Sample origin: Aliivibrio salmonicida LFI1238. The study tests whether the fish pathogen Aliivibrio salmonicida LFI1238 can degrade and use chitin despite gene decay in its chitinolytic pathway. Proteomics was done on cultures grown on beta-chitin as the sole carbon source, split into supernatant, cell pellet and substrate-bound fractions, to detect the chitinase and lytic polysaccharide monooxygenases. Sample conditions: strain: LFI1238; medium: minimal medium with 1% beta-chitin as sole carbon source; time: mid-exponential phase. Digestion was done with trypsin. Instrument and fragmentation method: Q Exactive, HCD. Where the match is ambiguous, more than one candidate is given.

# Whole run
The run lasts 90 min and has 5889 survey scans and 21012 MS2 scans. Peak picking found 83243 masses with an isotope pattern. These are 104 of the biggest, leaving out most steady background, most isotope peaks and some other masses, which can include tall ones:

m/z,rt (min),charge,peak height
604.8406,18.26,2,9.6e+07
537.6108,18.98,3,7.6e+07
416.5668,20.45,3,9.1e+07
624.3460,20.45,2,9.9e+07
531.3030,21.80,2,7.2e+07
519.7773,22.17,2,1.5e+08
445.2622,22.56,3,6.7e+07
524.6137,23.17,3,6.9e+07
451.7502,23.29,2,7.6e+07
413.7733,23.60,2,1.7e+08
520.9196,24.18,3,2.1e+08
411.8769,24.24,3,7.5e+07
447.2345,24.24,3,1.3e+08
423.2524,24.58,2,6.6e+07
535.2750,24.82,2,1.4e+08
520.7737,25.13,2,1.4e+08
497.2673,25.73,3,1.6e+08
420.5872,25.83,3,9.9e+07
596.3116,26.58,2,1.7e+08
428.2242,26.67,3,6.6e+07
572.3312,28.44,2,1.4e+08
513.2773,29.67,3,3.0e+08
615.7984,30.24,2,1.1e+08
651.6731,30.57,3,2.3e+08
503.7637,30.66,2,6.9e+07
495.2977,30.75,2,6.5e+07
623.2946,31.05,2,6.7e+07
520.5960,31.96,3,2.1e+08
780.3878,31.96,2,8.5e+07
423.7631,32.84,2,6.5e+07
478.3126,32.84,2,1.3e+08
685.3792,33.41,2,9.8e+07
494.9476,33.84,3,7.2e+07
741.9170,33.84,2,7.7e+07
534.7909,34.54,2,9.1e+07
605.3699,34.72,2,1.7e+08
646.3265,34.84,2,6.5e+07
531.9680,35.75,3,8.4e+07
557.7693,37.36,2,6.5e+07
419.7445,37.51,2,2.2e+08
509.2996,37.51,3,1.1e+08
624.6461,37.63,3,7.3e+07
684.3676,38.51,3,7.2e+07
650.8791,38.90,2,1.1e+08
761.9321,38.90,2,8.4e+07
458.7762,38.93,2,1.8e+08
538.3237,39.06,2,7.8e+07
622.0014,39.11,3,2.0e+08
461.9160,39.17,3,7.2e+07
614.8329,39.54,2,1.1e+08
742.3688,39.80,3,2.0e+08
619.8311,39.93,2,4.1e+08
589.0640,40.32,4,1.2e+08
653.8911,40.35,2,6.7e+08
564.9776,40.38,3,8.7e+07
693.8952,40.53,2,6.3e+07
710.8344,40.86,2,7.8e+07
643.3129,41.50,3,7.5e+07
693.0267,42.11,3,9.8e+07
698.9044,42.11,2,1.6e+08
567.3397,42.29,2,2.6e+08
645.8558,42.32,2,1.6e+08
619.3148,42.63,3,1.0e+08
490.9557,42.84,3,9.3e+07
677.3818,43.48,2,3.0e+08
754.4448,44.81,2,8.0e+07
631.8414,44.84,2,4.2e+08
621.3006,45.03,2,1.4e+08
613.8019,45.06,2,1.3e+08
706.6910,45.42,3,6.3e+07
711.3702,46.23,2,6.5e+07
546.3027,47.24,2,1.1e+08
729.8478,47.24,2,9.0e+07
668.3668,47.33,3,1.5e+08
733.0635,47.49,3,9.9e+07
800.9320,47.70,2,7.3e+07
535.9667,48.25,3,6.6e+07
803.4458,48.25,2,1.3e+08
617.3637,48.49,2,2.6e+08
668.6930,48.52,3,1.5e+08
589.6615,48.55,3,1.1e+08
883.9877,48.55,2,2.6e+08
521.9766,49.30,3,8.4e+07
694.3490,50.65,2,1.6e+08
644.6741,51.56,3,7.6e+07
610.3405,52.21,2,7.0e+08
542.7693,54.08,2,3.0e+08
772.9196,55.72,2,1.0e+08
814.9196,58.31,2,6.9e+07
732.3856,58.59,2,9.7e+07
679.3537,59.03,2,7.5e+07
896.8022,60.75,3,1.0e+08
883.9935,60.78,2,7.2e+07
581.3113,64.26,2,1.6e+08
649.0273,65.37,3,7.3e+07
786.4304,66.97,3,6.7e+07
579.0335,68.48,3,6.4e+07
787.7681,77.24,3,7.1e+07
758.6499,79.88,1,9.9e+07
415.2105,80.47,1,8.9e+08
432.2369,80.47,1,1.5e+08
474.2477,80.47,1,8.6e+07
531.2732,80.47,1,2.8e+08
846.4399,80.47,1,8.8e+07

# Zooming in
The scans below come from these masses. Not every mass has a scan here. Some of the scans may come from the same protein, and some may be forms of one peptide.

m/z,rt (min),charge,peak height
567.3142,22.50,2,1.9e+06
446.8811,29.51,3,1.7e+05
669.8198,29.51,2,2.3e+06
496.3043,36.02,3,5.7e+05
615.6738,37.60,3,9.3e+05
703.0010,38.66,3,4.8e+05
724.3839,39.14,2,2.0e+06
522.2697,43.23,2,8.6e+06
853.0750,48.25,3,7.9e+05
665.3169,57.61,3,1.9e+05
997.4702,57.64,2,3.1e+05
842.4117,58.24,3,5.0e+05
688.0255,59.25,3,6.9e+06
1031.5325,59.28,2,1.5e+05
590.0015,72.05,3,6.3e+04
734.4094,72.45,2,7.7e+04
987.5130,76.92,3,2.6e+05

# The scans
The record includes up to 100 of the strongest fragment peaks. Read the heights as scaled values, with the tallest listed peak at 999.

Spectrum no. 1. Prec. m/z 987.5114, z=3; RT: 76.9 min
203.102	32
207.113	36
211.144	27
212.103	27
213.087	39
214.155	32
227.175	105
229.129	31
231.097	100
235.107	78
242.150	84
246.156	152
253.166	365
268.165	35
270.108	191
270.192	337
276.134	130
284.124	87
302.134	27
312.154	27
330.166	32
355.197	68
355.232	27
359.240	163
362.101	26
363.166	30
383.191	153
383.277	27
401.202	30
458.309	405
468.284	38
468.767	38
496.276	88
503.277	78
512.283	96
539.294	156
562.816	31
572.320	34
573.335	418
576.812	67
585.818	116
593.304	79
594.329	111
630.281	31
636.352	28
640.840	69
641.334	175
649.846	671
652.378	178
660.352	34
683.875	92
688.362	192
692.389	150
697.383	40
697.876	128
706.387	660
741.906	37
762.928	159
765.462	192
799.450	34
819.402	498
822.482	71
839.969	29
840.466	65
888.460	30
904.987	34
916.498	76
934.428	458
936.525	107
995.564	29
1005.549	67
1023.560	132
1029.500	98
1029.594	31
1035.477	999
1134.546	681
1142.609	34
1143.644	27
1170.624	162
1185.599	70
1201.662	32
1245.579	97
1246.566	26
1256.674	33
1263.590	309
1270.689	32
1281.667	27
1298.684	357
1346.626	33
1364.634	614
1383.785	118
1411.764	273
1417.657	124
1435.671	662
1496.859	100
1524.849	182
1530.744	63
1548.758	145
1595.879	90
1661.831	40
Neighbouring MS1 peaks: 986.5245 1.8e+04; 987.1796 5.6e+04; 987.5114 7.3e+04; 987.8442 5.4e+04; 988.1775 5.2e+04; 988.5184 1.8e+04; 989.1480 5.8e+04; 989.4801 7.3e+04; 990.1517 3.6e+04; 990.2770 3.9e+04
Annotated peaks: no ion series assigned
Potential peptides: no confident match

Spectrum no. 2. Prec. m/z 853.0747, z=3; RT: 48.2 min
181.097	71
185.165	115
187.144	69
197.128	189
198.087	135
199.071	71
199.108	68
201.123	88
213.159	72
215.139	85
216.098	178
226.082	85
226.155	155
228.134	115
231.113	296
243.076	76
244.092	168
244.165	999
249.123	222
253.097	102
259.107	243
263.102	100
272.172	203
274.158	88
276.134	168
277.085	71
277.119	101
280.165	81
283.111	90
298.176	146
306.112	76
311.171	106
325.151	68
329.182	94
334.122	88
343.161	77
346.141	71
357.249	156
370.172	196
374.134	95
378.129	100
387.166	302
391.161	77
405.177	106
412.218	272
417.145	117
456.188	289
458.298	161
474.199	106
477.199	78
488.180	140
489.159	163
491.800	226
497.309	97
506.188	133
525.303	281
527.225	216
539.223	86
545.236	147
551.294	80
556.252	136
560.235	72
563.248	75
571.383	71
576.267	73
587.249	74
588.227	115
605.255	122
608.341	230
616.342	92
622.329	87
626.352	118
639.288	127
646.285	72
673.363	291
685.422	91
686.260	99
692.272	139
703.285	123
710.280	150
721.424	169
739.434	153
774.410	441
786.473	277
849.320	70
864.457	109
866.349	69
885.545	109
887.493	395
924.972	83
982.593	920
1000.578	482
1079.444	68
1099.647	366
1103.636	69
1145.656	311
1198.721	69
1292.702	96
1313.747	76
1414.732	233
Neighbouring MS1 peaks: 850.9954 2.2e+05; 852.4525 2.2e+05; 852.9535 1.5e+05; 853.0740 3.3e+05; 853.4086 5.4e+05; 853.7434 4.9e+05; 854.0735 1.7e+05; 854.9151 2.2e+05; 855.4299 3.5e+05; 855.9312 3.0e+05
Annotated peaks: {"y2": 244.165, "y3": 357.249, "y4": 458.298, "y5": 571.383, "y6": 685.422, "y7": 786.473, "y8": 885.545, "y9": 982.593, "y9++": 491.800, "y10": 1145.656, "y11": 1292.702, "b2": 277.119, "b3": 405.177, "b5": 563.248, "b6": 710.280, "b10": 1079.444, "y2-H2O": 226.155, "b2-H2O": 259.107, "b3-H2O": 387.166, "b4-H2O": 474.199, "b5-H2O": 545.236, "b6-CH4SO": 646.285, "b6-H2O": 692.272, "a2": 249.123, "int. PVT-H2O": 280.165, "int. PVT": 298.176, "int. SAM(+15.99)": 306.112, "int. TNI-H2O": 311.171, "int. TNI": 329.182, "int. M(+15.99)PT": 346.141, "int. PTGN": 370.172, "int. PVTN": 412.218, "int. PVTNI": 525.303, "int. PTGNW": 556.252, "int. PVTNIT": 626.352, "int. PTGNWM(+15.99)": 703.285}
Potential peptides: {"EFQSAM(+15.99)PTGNWM(+15.99)YPVTNITLPK": "99%"}

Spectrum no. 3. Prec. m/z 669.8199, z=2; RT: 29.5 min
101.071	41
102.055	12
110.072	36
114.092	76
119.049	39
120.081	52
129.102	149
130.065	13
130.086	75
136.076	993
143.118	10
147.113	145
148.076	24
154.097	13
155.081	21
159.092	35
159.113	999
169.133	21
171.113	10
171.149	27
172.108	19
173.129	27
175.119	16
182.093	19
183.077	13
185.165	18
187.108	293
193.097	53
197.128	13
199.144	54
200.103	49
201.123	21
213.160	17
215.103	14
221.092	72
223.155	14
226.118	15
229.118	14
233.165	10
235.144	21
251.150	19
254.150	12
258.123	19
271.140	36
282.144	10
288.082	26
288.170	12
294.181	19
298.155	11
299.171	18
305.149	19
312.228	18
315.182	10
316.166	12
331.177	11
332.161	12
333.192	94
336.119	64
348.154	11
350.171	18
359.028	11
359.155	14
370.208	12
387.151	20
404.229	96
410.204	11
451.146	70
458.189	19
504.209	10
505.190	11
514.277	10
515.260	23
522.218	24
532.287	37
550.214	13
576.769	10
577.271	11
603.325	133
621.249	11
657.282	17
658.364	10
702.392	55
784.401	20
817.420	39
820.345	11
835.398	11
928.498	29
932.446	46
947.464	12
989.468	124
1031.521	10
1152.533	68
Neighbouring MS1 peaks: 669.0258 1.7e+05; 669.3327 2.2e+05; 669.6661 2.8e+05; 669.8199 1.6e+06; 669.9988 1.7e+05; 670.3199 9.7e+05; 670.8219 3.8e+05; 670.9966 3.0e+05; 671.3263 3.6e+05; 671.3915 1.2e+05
Annotated peaks: {"y1": 147.113, "y2": 333.192, "y3": 404.229, "y4": 532.287, "y5": 603.325, "y6": 702.392, "y7": 817.420, "y8": 932.446, "y9": 989.468, "y10": 1152.533, "y10++": 576.769, "b2": 187.108, "b3": 350.171, "b5": 522.218, "y1-H2O": 129.102, "y1-NH3": 130.086, "y2-H2O": 315.182, "y2-NH3": 316.166, "y4-H2O": 514.277, "y4-NH3": 515.260, "b3-H2O": 332.161, "b5-H2O": 504.209, "a2": 159.113, "int. VA-CO": 143.118, "int. VA": 171.113, "int. AQ-CO": 172.108, "int. YG-CO": 193.097, "int. AQ": 200.103, "int. DV": 215.103, "int. YG": 221.092, "int. AW": 258.123, "int. AQA": 271.140, "int. GDD": 288.082, "int. VAQ": 299.171, "int. YGD": 336.119, "int. VAQA": 370.208, "int. GDDV": 387.151, "int. YGDD": 451.146, "imm(Q)": 101.071, "imm(Y)": 136.076, "imm(W)": 159.092, "y10++ iso1": 577.271}
Potential peptides: {"SVYGDDVAQAWK": "99%"}

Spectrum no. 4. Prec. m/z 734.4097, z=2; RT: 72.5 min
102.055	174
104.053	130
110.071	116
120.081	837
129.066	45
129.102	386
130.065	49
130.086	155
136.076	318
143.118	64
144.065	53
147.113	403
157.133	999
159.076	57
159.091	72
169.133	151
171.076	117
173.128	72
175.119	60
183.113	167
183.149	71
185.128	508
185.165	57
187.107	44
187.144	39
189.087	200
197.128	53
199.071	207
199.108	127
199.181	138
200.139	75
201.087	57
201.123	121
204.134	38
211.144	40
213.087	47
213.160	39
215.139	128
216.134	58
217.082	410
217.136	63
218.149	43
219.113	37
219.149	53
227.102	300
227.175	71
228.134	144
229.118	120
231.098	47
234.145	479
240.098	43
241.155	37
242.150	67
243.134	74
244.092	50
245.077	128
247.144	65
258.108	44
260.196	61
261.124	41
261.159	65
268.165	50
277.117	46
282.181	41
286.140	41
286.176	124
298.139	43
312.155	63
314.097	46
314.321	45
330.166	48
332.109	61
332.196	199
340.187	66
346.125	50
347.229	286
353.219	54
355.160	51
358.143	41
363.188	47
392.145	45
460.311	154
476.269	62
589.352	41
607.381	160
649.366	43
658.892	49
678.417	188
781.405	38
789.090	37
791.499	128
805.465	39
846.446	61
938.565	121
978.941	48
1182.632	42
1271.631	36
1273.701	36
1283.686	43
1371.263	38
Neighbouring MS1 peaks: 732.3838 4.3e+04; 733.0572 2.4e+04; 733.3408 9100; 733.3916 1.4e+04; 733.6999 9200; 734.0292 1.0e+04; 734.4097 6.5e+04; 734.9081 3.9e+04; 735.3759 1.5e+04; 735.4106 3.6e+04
Annotated peaks: {"y1": 147.113, "y2": 234.145, "y3": 347.229, "y4": 460.311, "y5": 607.381, "y6": 678.417, "y7": 791.499, "y8": 938.565, "y10": 1182.632, "y11": 1283.686, "b2": 185.128, "b3": 286.176, "y1-H2O": 129.102, "y1-NH3": 130.086, "y2-H2O": 216.134, "b3-H2O": 268.165, "a2": 157.133, "int. LS-CO": 173.128, "int. LS-H2O": 183.113, "int. LT-CO": 187.144, "int. TD-CO": 189.087, "int. LT-H2O": 197.128, "int. TD-H2O": 199.071, "int. IL-CO": 199.181, "int. LS": 201.123, "int. LT": 215.139, "int. TD": 217.082, "int. AF": 219.113, "int. IL": 227.175, "int. DE": 245.077, "int. FL": 261.159, "int. EF": 277.117, "int. LTD-H2O": 312.155, "int. LTD": 330.166, "int. FLA": 332.196, "int. TDE": 346.125, "int. DEF": 392.145, "imm(E)": 102.055, "imm(F)": 120.081}
Potential peptides: {"ALTDEFLAFILSK": "99%"}

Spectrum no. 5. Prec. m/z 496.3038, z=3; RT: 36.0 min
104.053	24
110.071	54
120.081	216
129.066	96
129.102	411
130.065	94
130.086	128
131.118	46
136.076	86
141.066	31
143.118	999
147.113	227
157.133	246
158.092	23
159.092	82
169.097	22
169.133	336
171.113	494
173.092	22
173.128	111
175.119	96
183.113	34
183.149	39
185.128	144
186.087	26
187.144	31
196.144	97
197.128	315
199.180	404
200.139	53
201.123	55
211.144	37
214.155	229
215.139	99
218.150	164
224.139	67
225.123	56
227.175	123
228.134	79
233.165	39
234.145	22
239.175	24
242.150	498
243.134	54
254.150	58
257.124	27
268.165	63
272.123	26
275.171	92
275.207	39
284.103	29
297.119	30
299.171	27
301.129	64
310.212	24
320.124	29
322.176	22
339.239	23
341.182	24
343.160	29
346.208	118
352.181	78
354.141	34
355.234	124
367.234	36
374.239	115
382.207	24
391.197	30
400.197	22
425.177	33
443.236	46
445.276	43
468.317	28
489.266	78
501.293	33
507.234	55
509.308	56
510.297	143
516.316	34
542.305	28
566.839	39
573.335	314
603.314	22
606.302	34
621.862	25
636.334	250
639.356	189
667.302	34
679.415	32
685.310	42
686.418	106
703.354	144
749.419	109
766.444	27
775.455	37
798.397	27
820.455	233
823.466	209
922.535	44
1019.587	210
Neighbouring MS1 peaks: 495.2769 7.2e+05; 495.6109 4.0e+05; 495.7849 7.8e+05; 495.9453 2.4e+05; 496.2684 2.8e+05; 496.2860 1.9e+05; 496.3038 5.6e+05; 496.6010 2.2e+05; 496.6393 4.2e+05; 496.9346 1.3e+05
Annotated peaks: {"y1": 147.113, "y2": 275.207, "y4": 509.308, "y6": 679.415, "y7": 766.444, "y8": 823.466, "y9": 922.535, "y10": 1019.587, "y10++": 510.297, "y11++": 566.839, "b2": 227.175, "b3": 355.234, "b4": 468.317, "y1-H2O": 129.102, "y1-NH3": 130.086, "y7-NH3": 749.419, "y10-H2O++": 501.293, "y12-H2O++": 621.862, "a2": 199.180, "int. PVG": 254.150, "int. LPV": 310.212, "int. PVGS": 341.182, "int. LPVG": 367.234, "imm(F)": 120.081}
Potential peptides: {"ILQLPVGSGLSFKK": "99%"}

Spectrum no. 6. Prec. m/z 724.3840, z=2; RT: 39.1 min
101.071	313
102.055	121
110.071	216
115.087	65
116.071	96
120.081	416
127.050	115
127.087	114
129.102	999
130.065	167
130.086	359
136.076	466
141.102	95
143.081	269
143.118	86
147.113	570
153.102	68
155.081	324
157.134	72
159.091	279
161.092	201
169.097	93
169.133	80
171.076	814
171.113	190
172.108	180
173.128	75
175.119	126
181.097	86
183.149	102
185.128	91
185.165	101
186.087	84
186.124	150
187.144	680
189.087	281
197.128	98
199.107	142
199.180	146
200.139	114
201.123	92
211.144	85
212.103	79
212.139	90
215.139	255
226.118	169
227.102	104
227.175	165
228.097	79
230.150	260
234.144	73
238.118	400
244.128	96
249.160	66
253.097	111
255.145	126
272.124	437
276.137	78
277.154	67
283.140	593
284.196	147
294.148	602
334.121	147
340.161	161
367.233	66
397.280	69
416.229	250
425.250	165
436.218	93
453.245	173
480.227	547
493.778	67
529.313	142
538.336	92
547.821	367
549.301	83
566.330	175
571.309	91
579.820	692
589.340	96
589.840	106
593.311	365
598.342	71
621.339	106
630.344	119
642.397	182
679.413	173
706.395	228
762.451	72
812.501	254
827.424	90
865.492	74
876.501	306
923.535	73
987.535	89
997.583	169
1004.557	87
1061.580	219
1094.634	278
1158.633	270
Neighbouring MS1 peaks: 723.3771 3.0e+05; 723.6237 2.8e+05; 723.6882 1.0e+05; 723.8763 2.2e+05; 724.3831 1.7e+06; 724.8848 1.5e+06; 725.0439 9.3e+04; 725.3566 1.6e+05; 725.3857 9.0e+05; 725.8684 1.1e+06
Annotated peaks: {"y1": 147.113, "y2": 294.148, "y3": 480.227, "y4": 593.311, "y5": 706.395, "y7": 876.501, "y8": 1004.557, "y9": 1061.580, "y10": 1158.633, "y10++": 579.820, "y11++": 630.344, "b2": 189.087, "y1-H2O": 129.102, "y1-NH3": 130.086, "y2-CH4SO": 230.150, "y2-H2O": 276.137, "y3-CH4SO": 416.229, "y4-CH4SO": 529.313, "y5-CH4SO": 642.397, "y7-CH4SO": 812.501, "y8-NH3": 987.535, "y9-CH4SO": 997.583, "y10-CH4SO": 1094.634, "y10-CH4SO++": 547.821, "y10-NH3++": 571.309, "y11-CH4SO++": 598.342, "y11-H2O++": 621.339, "b2-H2O": 171.076, "b3-H2O": 272.124, "a2": 161.092, "int. PGQ": 283.140, "int. GLL": 284.196, "int. PGQG": 340.161, "int. GLLL": 397.280, "int. PGQGL": 453.245, "int. PGQGLL": 566.330, "imm(Q)": 101.071, "imm(W)": 159.091}
Potential peptides: {"TSTPGQGLLLWM(+15.99)K": "99%"}

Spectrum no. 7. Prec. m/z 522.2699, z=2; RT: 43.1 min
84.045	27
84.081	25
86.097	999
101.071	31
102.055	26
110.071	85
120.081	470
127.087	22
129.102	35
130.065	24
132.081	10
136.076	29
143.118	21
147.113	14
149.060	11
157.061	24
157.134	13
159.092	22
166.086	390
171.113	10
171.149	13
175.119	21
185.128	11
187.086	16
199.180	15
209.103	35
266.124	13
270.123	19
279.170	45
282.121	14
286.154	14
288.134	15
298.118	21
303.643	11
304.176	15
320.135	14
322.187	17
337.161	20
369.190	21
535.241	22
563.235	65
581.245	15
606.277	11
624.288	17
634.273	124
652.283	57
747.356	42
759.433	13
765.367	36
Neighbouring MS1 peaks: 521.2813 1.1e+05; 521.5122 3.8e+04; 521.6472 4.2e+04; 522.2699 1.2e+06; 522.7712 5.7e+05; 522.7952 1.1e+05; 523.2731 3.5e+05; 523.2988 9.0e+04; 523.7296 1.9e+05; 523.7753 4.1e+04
Annotated peaks: {"y1": 166.086, "y2": 279.170, "b4": 581.245, "b5": 652.283, "b6": 765.367, "b2-H2O": 298.118, "b4-H2O": 563.235, "b4-H2O++": 282.121, "b5-H2O": 634.273, "b6-H2O": 747.356, "a1": 102.055, "a2": 288.134, "a5": 624.288, "int. AL-CO": 157.134, "int. AL": 185.128, "int. HA": 209.103, "int. QH": 266.124, "int. HAL": 322.187, "int. QHA": 337.161, "imm(E-H2O)": 84.045, "imm(L/I)": 86.097, "imm(Q)": 101.071, "imm(H)": 110.071, "imm(F)": 120.081, "imm(W)": 159.092}
Potential peptides: {"EWQHALIF": "99%"}

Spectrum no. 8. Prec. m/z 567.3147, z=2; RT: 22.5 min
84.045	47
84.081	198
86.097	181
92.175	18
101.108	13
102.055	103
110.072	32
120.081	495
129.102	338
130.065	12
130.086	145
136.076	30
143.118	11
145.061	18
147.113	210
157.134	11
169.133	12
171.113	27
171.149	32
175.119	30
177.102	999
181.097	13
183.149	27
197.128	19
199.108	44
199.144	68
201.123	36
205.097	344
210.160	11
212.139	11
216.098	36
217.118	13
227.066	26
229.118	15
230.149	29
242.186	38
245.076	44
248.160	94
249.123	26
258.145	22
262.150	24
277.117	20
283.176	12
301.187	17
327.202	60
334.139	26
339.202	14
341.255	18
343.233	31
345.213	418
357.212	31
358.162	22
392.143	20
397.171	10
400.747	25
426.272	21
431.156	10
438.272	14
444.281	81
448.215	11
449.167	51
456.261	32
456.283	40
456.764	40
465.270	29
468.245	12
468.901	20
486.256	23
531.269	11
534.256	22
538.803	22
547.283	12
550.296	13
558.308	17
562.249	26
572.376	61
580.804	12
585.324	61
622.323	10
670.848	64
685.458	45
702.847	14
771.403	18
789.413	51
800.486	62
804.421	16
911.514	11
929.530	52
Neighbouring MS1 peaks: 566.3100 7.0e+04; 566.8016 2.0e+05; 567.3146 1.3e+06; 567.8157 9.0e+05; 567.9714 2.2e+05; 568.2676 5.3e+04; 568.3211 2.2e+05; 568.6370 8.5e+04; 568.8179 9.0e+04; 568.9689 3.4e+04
Annotated peaks: {"y1": 147.113, "y2": 248.160, "y3": 345.213, "y4": 444.281, "y5": 572.376, "y6": 685.458, "y6++": 343.233, "y7": 800.486, "y7++": 400.747, "y8": 929.530, "y8++": 465.270, "y9++": 538.803, "b2": 205.097, "b3": 334.139, "b4": 449.167, "b5": 562.249, "b7": 789.413, "y1-H2O": 129.102, "y1-NH3": 130.086, "y2-H2O": 230.149, "y3-H2O": 327.202, "y4-H2O": 426.272, "y8-H2O": 911.514, "y8-H2O++": 456.261, "b4-H2O": 431.156, "b7-H2O": 771.403, "a2": 177.102, "a5": 534.256, "parent-H2O++": 558.308, "int. VP-CO": 169.133, "int. PT-CO": 171.113, "int. PT-H2O": 181.097, "int. VP": 197.128, "int. PT": 199.108, "int. DL-CO": 201.123, "int. ED-H2O": 227.066, "int. DL": 229.118, "int. LK": 242.186, "int. ED": 245.076, "int. FE-CO": 249.123, "int. FE": 277.117, "int. LKV": 341.255, "int. DLK": 357.212, "int. EDL": 358.162, "int. FED": 392.143, "int. DLKV": 456.283, "int. EDLK": 486.256, "imm(E-H2O)": 84.045, "imm(K-NH3)": 84.081, "imm(L/I)": 86.097, "imm(K)": 101.108, "imm(E)": 102.055, "imm(F)": 120.081}
Potential peptides: {"GFEDLKVPTK": "99%"}

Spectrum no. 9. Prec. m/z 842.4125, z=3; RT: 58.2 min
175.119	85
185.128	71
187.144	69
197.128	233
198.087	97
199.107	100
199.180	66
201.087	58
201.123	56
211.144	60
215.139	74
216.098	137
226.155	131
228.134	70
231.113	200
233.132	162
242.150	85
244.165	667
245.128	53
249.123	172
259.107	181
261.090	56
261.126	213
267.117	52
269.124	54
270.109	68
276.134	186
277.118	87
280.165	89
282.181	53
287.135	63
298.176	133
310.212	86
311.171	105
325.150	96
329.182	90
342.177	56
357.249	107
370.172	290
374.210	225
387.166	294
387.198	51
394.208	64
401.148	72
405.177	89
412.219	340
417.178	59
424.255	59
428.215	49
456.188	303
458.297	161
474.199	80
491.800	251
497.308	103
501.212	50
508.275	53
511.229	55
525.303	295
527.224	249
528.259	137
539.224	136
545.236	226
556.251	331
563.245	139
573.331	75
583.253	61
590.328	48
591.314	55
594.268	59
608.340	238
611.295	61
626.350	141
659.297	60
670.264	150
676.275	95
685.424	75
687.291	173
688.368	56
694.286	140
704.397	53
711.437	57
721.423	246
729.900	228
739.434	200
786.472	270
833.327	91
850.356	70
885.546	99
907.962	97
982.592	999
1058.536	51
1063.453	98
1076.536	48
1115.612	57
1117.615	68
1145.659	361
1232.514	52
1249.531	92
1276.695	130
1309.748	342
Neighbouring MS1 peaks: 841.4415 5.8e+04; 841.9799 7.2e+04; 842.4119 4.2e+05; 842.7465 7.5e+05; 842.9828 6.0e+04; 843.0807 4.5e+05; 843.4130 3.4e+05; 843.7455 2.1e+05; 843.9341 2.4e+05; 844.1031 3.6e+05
Relative to scan 2, this peptide measures about 31.99 Da lighter. Shared peaks include scan 2's y3, y4, y6, y7, y8, y9, y9++ and y10.
Annotated peaks: {"y2": 244.165, "y3": 357.249, "y4": 458.297, "y6": 685.424, "y7": 786.472, "y8": 885.546, "y9": 982.592, "y9++": 491.800, "y10": 1145.659, "y10++": 573.331, "y11": 1276.695, "b2": 277.118, "b3": 405.177, "b5": 563.245, "b6": 694.286, "b10": 1063.453, "b11": 1249.531, "y2-H2O": 226.155, "y16-NH3++": 907.962, "b2-H2O": 259.107, "b3-H2O": 387.166, "b4-H2O": 474.199, "b5-H2O": 545.236, "b6-H2O": 676.275, "b11-NH3": 1232.514, "a2": 249.123, "int. QSA-H2O": 269.124, "int. PVT-H2O": 280.165, "int. QSA": 287.135, "int. PVT": 298.176, "int. TNI-H2O": 311.171, "int. TNI": 329.182, "int. PTGN": 370.172, "int. PVTN": 412.219, "int. PVTNI": 525.303, "int. PTGNW": 556.251, "int. PVTNIT": 626.350, "int. PTGNWM": 687.291}
Potential peptides: {"EFQSAMPTGNWMYPVTNITLPK": "99%"}

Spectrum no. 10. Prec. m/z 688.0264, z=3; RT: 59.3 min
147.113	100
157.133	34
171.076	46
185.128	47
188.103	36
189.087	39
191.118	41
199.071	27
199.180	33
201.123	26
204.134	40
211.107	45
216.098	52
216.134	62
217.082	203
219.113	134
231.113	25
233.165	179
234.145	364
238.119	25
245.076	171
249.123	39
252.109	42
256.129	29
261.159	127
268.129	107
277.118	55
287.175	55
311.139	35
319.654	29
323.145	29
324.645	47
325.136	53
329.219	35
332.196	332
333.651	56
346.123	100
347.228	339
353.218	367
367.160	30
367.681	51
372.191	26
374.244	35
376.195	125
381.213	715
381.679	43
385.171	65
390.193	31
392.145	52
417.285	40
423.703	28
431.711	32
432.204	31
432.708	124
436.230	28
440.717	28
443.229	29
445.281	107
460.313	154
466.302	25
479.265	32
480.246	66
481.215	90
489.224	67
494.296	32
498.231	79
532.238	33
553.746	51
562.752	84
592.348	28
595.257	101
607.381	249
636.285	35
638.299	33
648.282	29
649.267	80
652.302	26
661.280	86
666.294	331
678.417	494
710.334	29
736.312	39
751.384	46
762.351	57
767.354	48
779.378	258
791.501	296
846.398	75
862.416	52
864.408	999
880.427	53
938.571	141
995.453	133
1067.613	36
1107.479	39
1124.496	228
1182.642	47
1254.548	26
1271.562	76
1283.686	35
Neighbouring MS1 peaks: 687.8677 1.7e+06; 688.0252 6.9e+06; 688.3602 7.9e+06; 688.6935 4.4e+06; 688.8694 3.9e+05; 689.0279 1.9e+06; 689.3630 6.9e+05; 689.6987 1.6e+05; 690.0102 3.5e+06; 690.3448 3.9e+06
Against scan 4, this peptide measures about 594.25 Da heavier. Recurring here: scan 4's y3, y4, y5, y6, y7, y8, y10 and y11. Moved by the same mass: scan 4's b2 to 779.378 (b7 here), b3 to 880.427 (b8 here).
Annotated peaks: {"y1": 147.113, "y2": 234.145, "y3": 347.228, "y4": 460.313, "y5": 607.381, "y6": 678.417, "y7": 791.501, "y8": 938.571, "y9": 1067.613, "y10": 1182.642, "y11": 1283.686, "b2": 216.098, "b4": 481.215, "b5": 595.257, "b6": 666.294, "b6++": 333.651, "b7": 779.378, "b7++": 390.193, "b8": 880.427, "b8++": 440.717, "b9": 995.453, "b9++": 498.231, "b10": 1124.496, "b10++": 562.752, "b11": 1271.562, "b11++": 636.285, "y2-H2O": 216.134, "y3-H2O": 329.219, "b2-NH3": 199.071, "b6-H2O": 648.282, "b6-NH3": 649.267, "b6-H2O++": 324.645, "b6-NH3++": 325.136, "b7-NH3": 762.351, "b7-NH3++": 381.679, "b8-H2O": 862.416, "b8-H2O++": 431.711, "b8-NH3++": 432.204, "b9-H2O++": 489.224, "b10-NH3": 1107.479, "b10-H2O++": 553.746, "b11-NH3": 1254.548, "a2": 188.103, "a6": 638.299, "a7": 751.384, "int. AL-CO": 157.133, "int. AL": 185.128, "int. TD-CO": 189.087, "int. AF-CO": 191.118, "int. LS": 201.123, "int. TD": 217.082, "int. AF": 219.113, "int. FL-CO": 233.165, "int. DE": 245.076, "int. EF-CO": 249.123, "int. HN": 252.109, "int. FL": 261.159, "int. EF": 277.118, "int. HNA": 323.145, "int. FLA": 332.196, "int. TDE": 346.123, "int. FIL": 374.244, "int. DEF": 392.145, "int. HNAL": 436.230, "int. LAFI": 445.281, "int. FLAF": 479.265}
Potential peptides: {"NTQHNALTDEFLAFILSK": "99%"}

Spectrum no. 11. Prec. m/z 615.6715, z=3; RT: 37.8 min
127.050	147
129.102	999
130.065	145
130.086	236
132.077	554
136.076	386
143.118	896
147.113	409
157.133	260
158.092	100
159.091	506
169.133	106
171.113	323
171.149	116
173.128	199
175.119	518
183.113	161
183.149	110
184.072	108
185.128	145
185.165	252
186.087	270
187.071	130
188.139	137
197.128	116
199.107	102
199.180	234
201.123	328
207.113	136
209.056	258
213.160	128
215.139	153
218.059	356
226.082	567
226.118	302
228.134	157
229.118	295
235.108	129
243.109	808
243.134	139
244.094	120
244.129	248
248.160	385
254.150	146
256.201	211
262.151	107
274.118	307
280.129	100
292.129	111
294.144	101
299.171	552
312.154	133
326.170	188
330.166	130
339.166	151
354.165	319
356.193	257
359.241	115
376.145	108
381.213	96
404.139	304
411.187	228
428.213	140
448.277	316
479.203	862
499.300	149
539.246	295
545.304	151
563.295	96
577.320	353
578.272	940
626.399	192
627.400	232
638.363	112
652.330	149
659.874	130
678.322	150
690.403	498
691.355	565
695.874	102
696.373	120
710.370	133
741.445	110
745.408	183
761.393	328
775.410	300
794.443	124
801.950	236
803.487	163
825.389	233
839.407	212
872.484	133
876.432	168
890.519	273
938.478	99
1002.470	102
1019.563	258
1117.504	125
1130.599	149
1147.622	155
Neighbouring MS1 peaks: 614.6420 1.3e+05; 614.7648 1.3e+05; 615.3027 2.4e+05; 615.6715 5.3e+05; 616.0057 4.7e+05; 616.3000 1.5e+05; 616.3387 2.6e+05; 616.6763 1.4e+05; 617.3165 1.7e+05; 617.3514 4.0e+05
Annotated peaks: {"y1": 147.113, "y2": 248.160, "y4": 448.277, "y5": 577.320, "y6": 690.403, "y7": 803.487, "y8": 890.519, "y9": 1019.563, "y10": 1147.622, "y11++": 638.363, "y12++": 695.874, "y13++": 745.408, "y14++": 801.950, "b2": 243.109, "b3": 356.193, "y1-H2O": 129.102, "y1-NH3": 130.086, "y10-NH3": 1130.599, "b2-NH3": 226.082, "b3-NH3": 339.166, "int. ESL-H2O": 312.154, "int. ESL": 330.166, "y12++ iso1": 696.373}
Potential peptides: {"NQLVDKQESLLESLTK": "99%"}

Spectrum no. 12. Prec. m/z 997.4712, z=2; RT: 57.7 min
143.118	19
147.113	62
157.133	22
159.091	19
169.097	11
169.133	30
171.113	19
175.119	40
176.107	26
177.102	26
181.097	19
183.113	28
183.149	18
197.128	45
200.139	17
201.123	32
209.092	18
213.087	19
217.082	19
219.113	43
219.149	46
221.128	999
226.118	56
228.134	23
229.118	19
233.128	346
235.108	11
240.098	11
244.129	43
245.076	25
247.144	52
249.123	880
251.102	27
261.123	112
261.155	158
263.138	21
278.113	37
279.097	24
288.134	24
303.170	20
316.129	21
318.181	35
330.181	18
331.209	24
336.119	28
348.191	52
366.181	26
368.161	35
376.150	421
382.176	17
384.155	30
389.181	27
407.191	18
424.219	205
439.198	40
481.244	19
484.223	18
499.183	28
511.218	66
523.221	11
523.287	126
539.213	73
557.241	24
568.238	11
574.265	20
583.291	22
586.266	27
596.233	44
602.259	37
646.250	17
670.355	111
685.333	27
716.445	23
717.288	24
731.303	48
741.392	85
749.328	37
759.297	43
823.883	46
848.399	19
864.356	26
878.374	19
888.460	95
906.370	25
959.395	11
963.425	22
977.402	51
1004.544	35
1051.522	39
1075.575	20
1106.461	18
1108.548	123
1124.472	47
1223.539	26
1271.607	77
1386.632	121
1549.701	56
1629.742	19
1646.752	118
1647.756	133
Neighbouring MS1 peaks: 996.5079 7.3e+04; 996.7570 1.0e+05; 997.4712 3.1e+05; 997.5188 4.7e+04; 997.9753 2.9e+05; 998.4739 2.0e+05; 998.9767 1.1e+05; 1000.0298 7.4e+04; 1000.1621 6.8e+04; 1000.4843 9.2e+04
Annotated peaks: {"y1": 147.113, "y2": 261.155, "y3": 424.219, "y4": 523.287, "y5": 670.355, "y6": 741.392, "y7": 888.460, "y8": 1051.522, "y9": 1108.548, "y10": 1271.607, "y11": 1386.632, "y12": 1549.701, "y13": 1646.752, "y13++": 823.883, "b2": 249.123, "b3": 348.191, "y2-NH3": 244.129, "y3-NH3": 407.191, "b3-H2O": 330.181, "a2": 221.128, "int. VP-CO": 169.133, "int. VP": 197.128, "int. FA": 219.113, "int. FV-CO": 219.149, "int. PY-CO": 233.128, "int. FV": 247.144, "int. YD-CO": 251.102, "int. PY": 261.123, "int. VY": 263.138, "int. YN": 278.113, "int. YD": 279.097, "int. AFV": 318.181, "int. DYG": 336.119, "int. FAF": 366.181, "int. GYF": 368.161, "int. PYD": 376.150, "int. YFA": 382.176, "int. YGY": 384.155, "int. GYFA": 439.198, "int. AFVY": 481.244, "int. YDYG": 499.183, "int. PYDY": 539.213, "int. PYDYG": 596.233, "int. PYDYGY": 759.297, "y13 iso1": 1647.756}
Potential peptides: {"TFVPYDYGYFAFVYNK": "99%"}

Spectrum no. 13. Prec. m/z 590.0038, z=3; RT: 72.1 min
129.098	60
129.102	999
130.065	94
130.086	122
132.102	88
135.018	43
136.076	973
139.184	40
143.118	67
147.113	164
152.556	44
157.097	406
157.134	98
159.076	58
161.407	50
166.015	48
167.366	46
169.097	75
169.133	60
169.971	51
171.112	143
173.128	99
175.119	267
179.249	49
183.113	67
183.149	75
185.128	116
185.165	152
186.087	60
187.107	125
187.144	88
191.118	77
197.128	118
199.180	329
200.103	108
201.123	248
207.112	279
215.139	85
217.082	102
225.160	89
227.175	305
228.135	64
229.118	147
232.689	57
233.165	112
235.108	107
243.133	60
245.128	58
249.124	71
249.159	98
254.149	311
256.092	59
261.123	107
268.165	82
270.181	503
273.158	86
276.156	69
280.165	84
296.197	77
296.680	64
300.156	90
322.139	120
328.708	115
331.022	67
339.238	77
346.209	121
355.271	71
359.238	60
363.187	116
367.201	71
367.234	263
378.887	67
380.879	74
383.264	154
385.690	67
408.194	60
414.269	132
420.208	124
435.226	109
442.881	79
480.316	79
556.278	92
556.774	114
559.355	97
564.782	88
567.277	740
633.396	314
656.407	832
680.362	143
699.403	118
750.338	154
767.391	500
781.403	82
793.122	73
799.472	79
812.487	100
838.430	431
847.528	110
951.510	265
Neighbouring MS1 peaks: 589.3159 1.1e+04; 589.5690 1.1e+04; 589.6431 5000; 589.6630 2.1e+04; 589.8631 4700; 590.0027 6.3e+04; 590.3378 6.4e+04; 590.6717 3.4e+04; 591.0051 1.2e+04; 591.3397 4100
Annotated peaks: {"y1": 147.113, "y2": 276.156, "y3": 363.187, "y4": 420.208, "y5": 567.277, "y6": 680.362, "y7": 767.391, "y8": 838.430, "y9": 951.510, "b2": 157.097, "b3": 270.181, "b4": 383.264, "y1-NH3": 130.086, "b8-H2O": 799.472, "a2": 129.102, "a4": 355.271, "int. SAY": 322.139, "int. LSAY": 435.226, "imm(Y)": 136.076}
Potential peptides: {"GVLILSAYLASLFGSEK": "99%"}

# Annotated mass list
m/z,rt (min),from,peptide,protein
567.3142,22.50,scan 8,GFEDLKVPTK,tbpA
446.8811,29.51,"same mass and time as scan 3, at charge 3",SVYGDDVAQAWK,tbpA
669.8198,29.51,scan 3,SVYGDDVAQAWK,tbpA
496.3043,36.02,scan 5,ILQLPVGSGLSFKK,endopeptidase La (B6ESA7)
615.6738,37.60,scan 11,NQLVDKQESLLESLTK,endopeptidase La (B6ESA7)
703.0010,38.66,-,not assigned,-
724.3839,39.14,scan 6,TSTPGQGLLLWM(+15.99)K,tbpA
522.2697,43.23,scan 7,EWQHALIF,tbpA
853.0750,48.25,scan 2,EFQSAM(+15.99)PTGNWM(+15.99)YPVTNITLPK,tbpA
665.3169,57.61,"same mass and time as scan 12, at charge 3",TFVPYDYGYFAFVYNK,tbpA
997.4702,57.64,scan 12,TFVPYDYGYFAFVYNK,tbpA
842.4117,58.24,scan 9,EFQSAMPTGNWMYPVTNITLPK,tbpA
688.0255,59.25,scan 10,NTQHNALTDEFLAFILSK,tbpA
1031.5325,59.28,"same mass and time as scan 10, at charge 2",NTQHNALTDEFLAFILSK,tbpA
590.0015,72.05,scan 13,GVLILSAYLASLFGSEK,endopeptidase La (B6ESA7)
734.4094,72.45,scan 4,ALTDEFLAFILSK,tbpA
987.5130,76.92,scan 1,not assigned,-

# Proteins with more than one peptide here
- Scans 2, 3, 4, 6, 7, 8, 9, 10 and 12: 8 peptides of Thiamine-binding periplasmic protein (tbpA, B6EPV6). These scans cover residues 127-142, 171-195, 263-312 and 331-338 of its 338 residues.
- Scans 5, 11 and 13: 3 peptides of endopeptidase La (VSAL_II0840, B6ESA7). These scans cover residues 102-115, 146-161 and 615-631 of its 777 residues.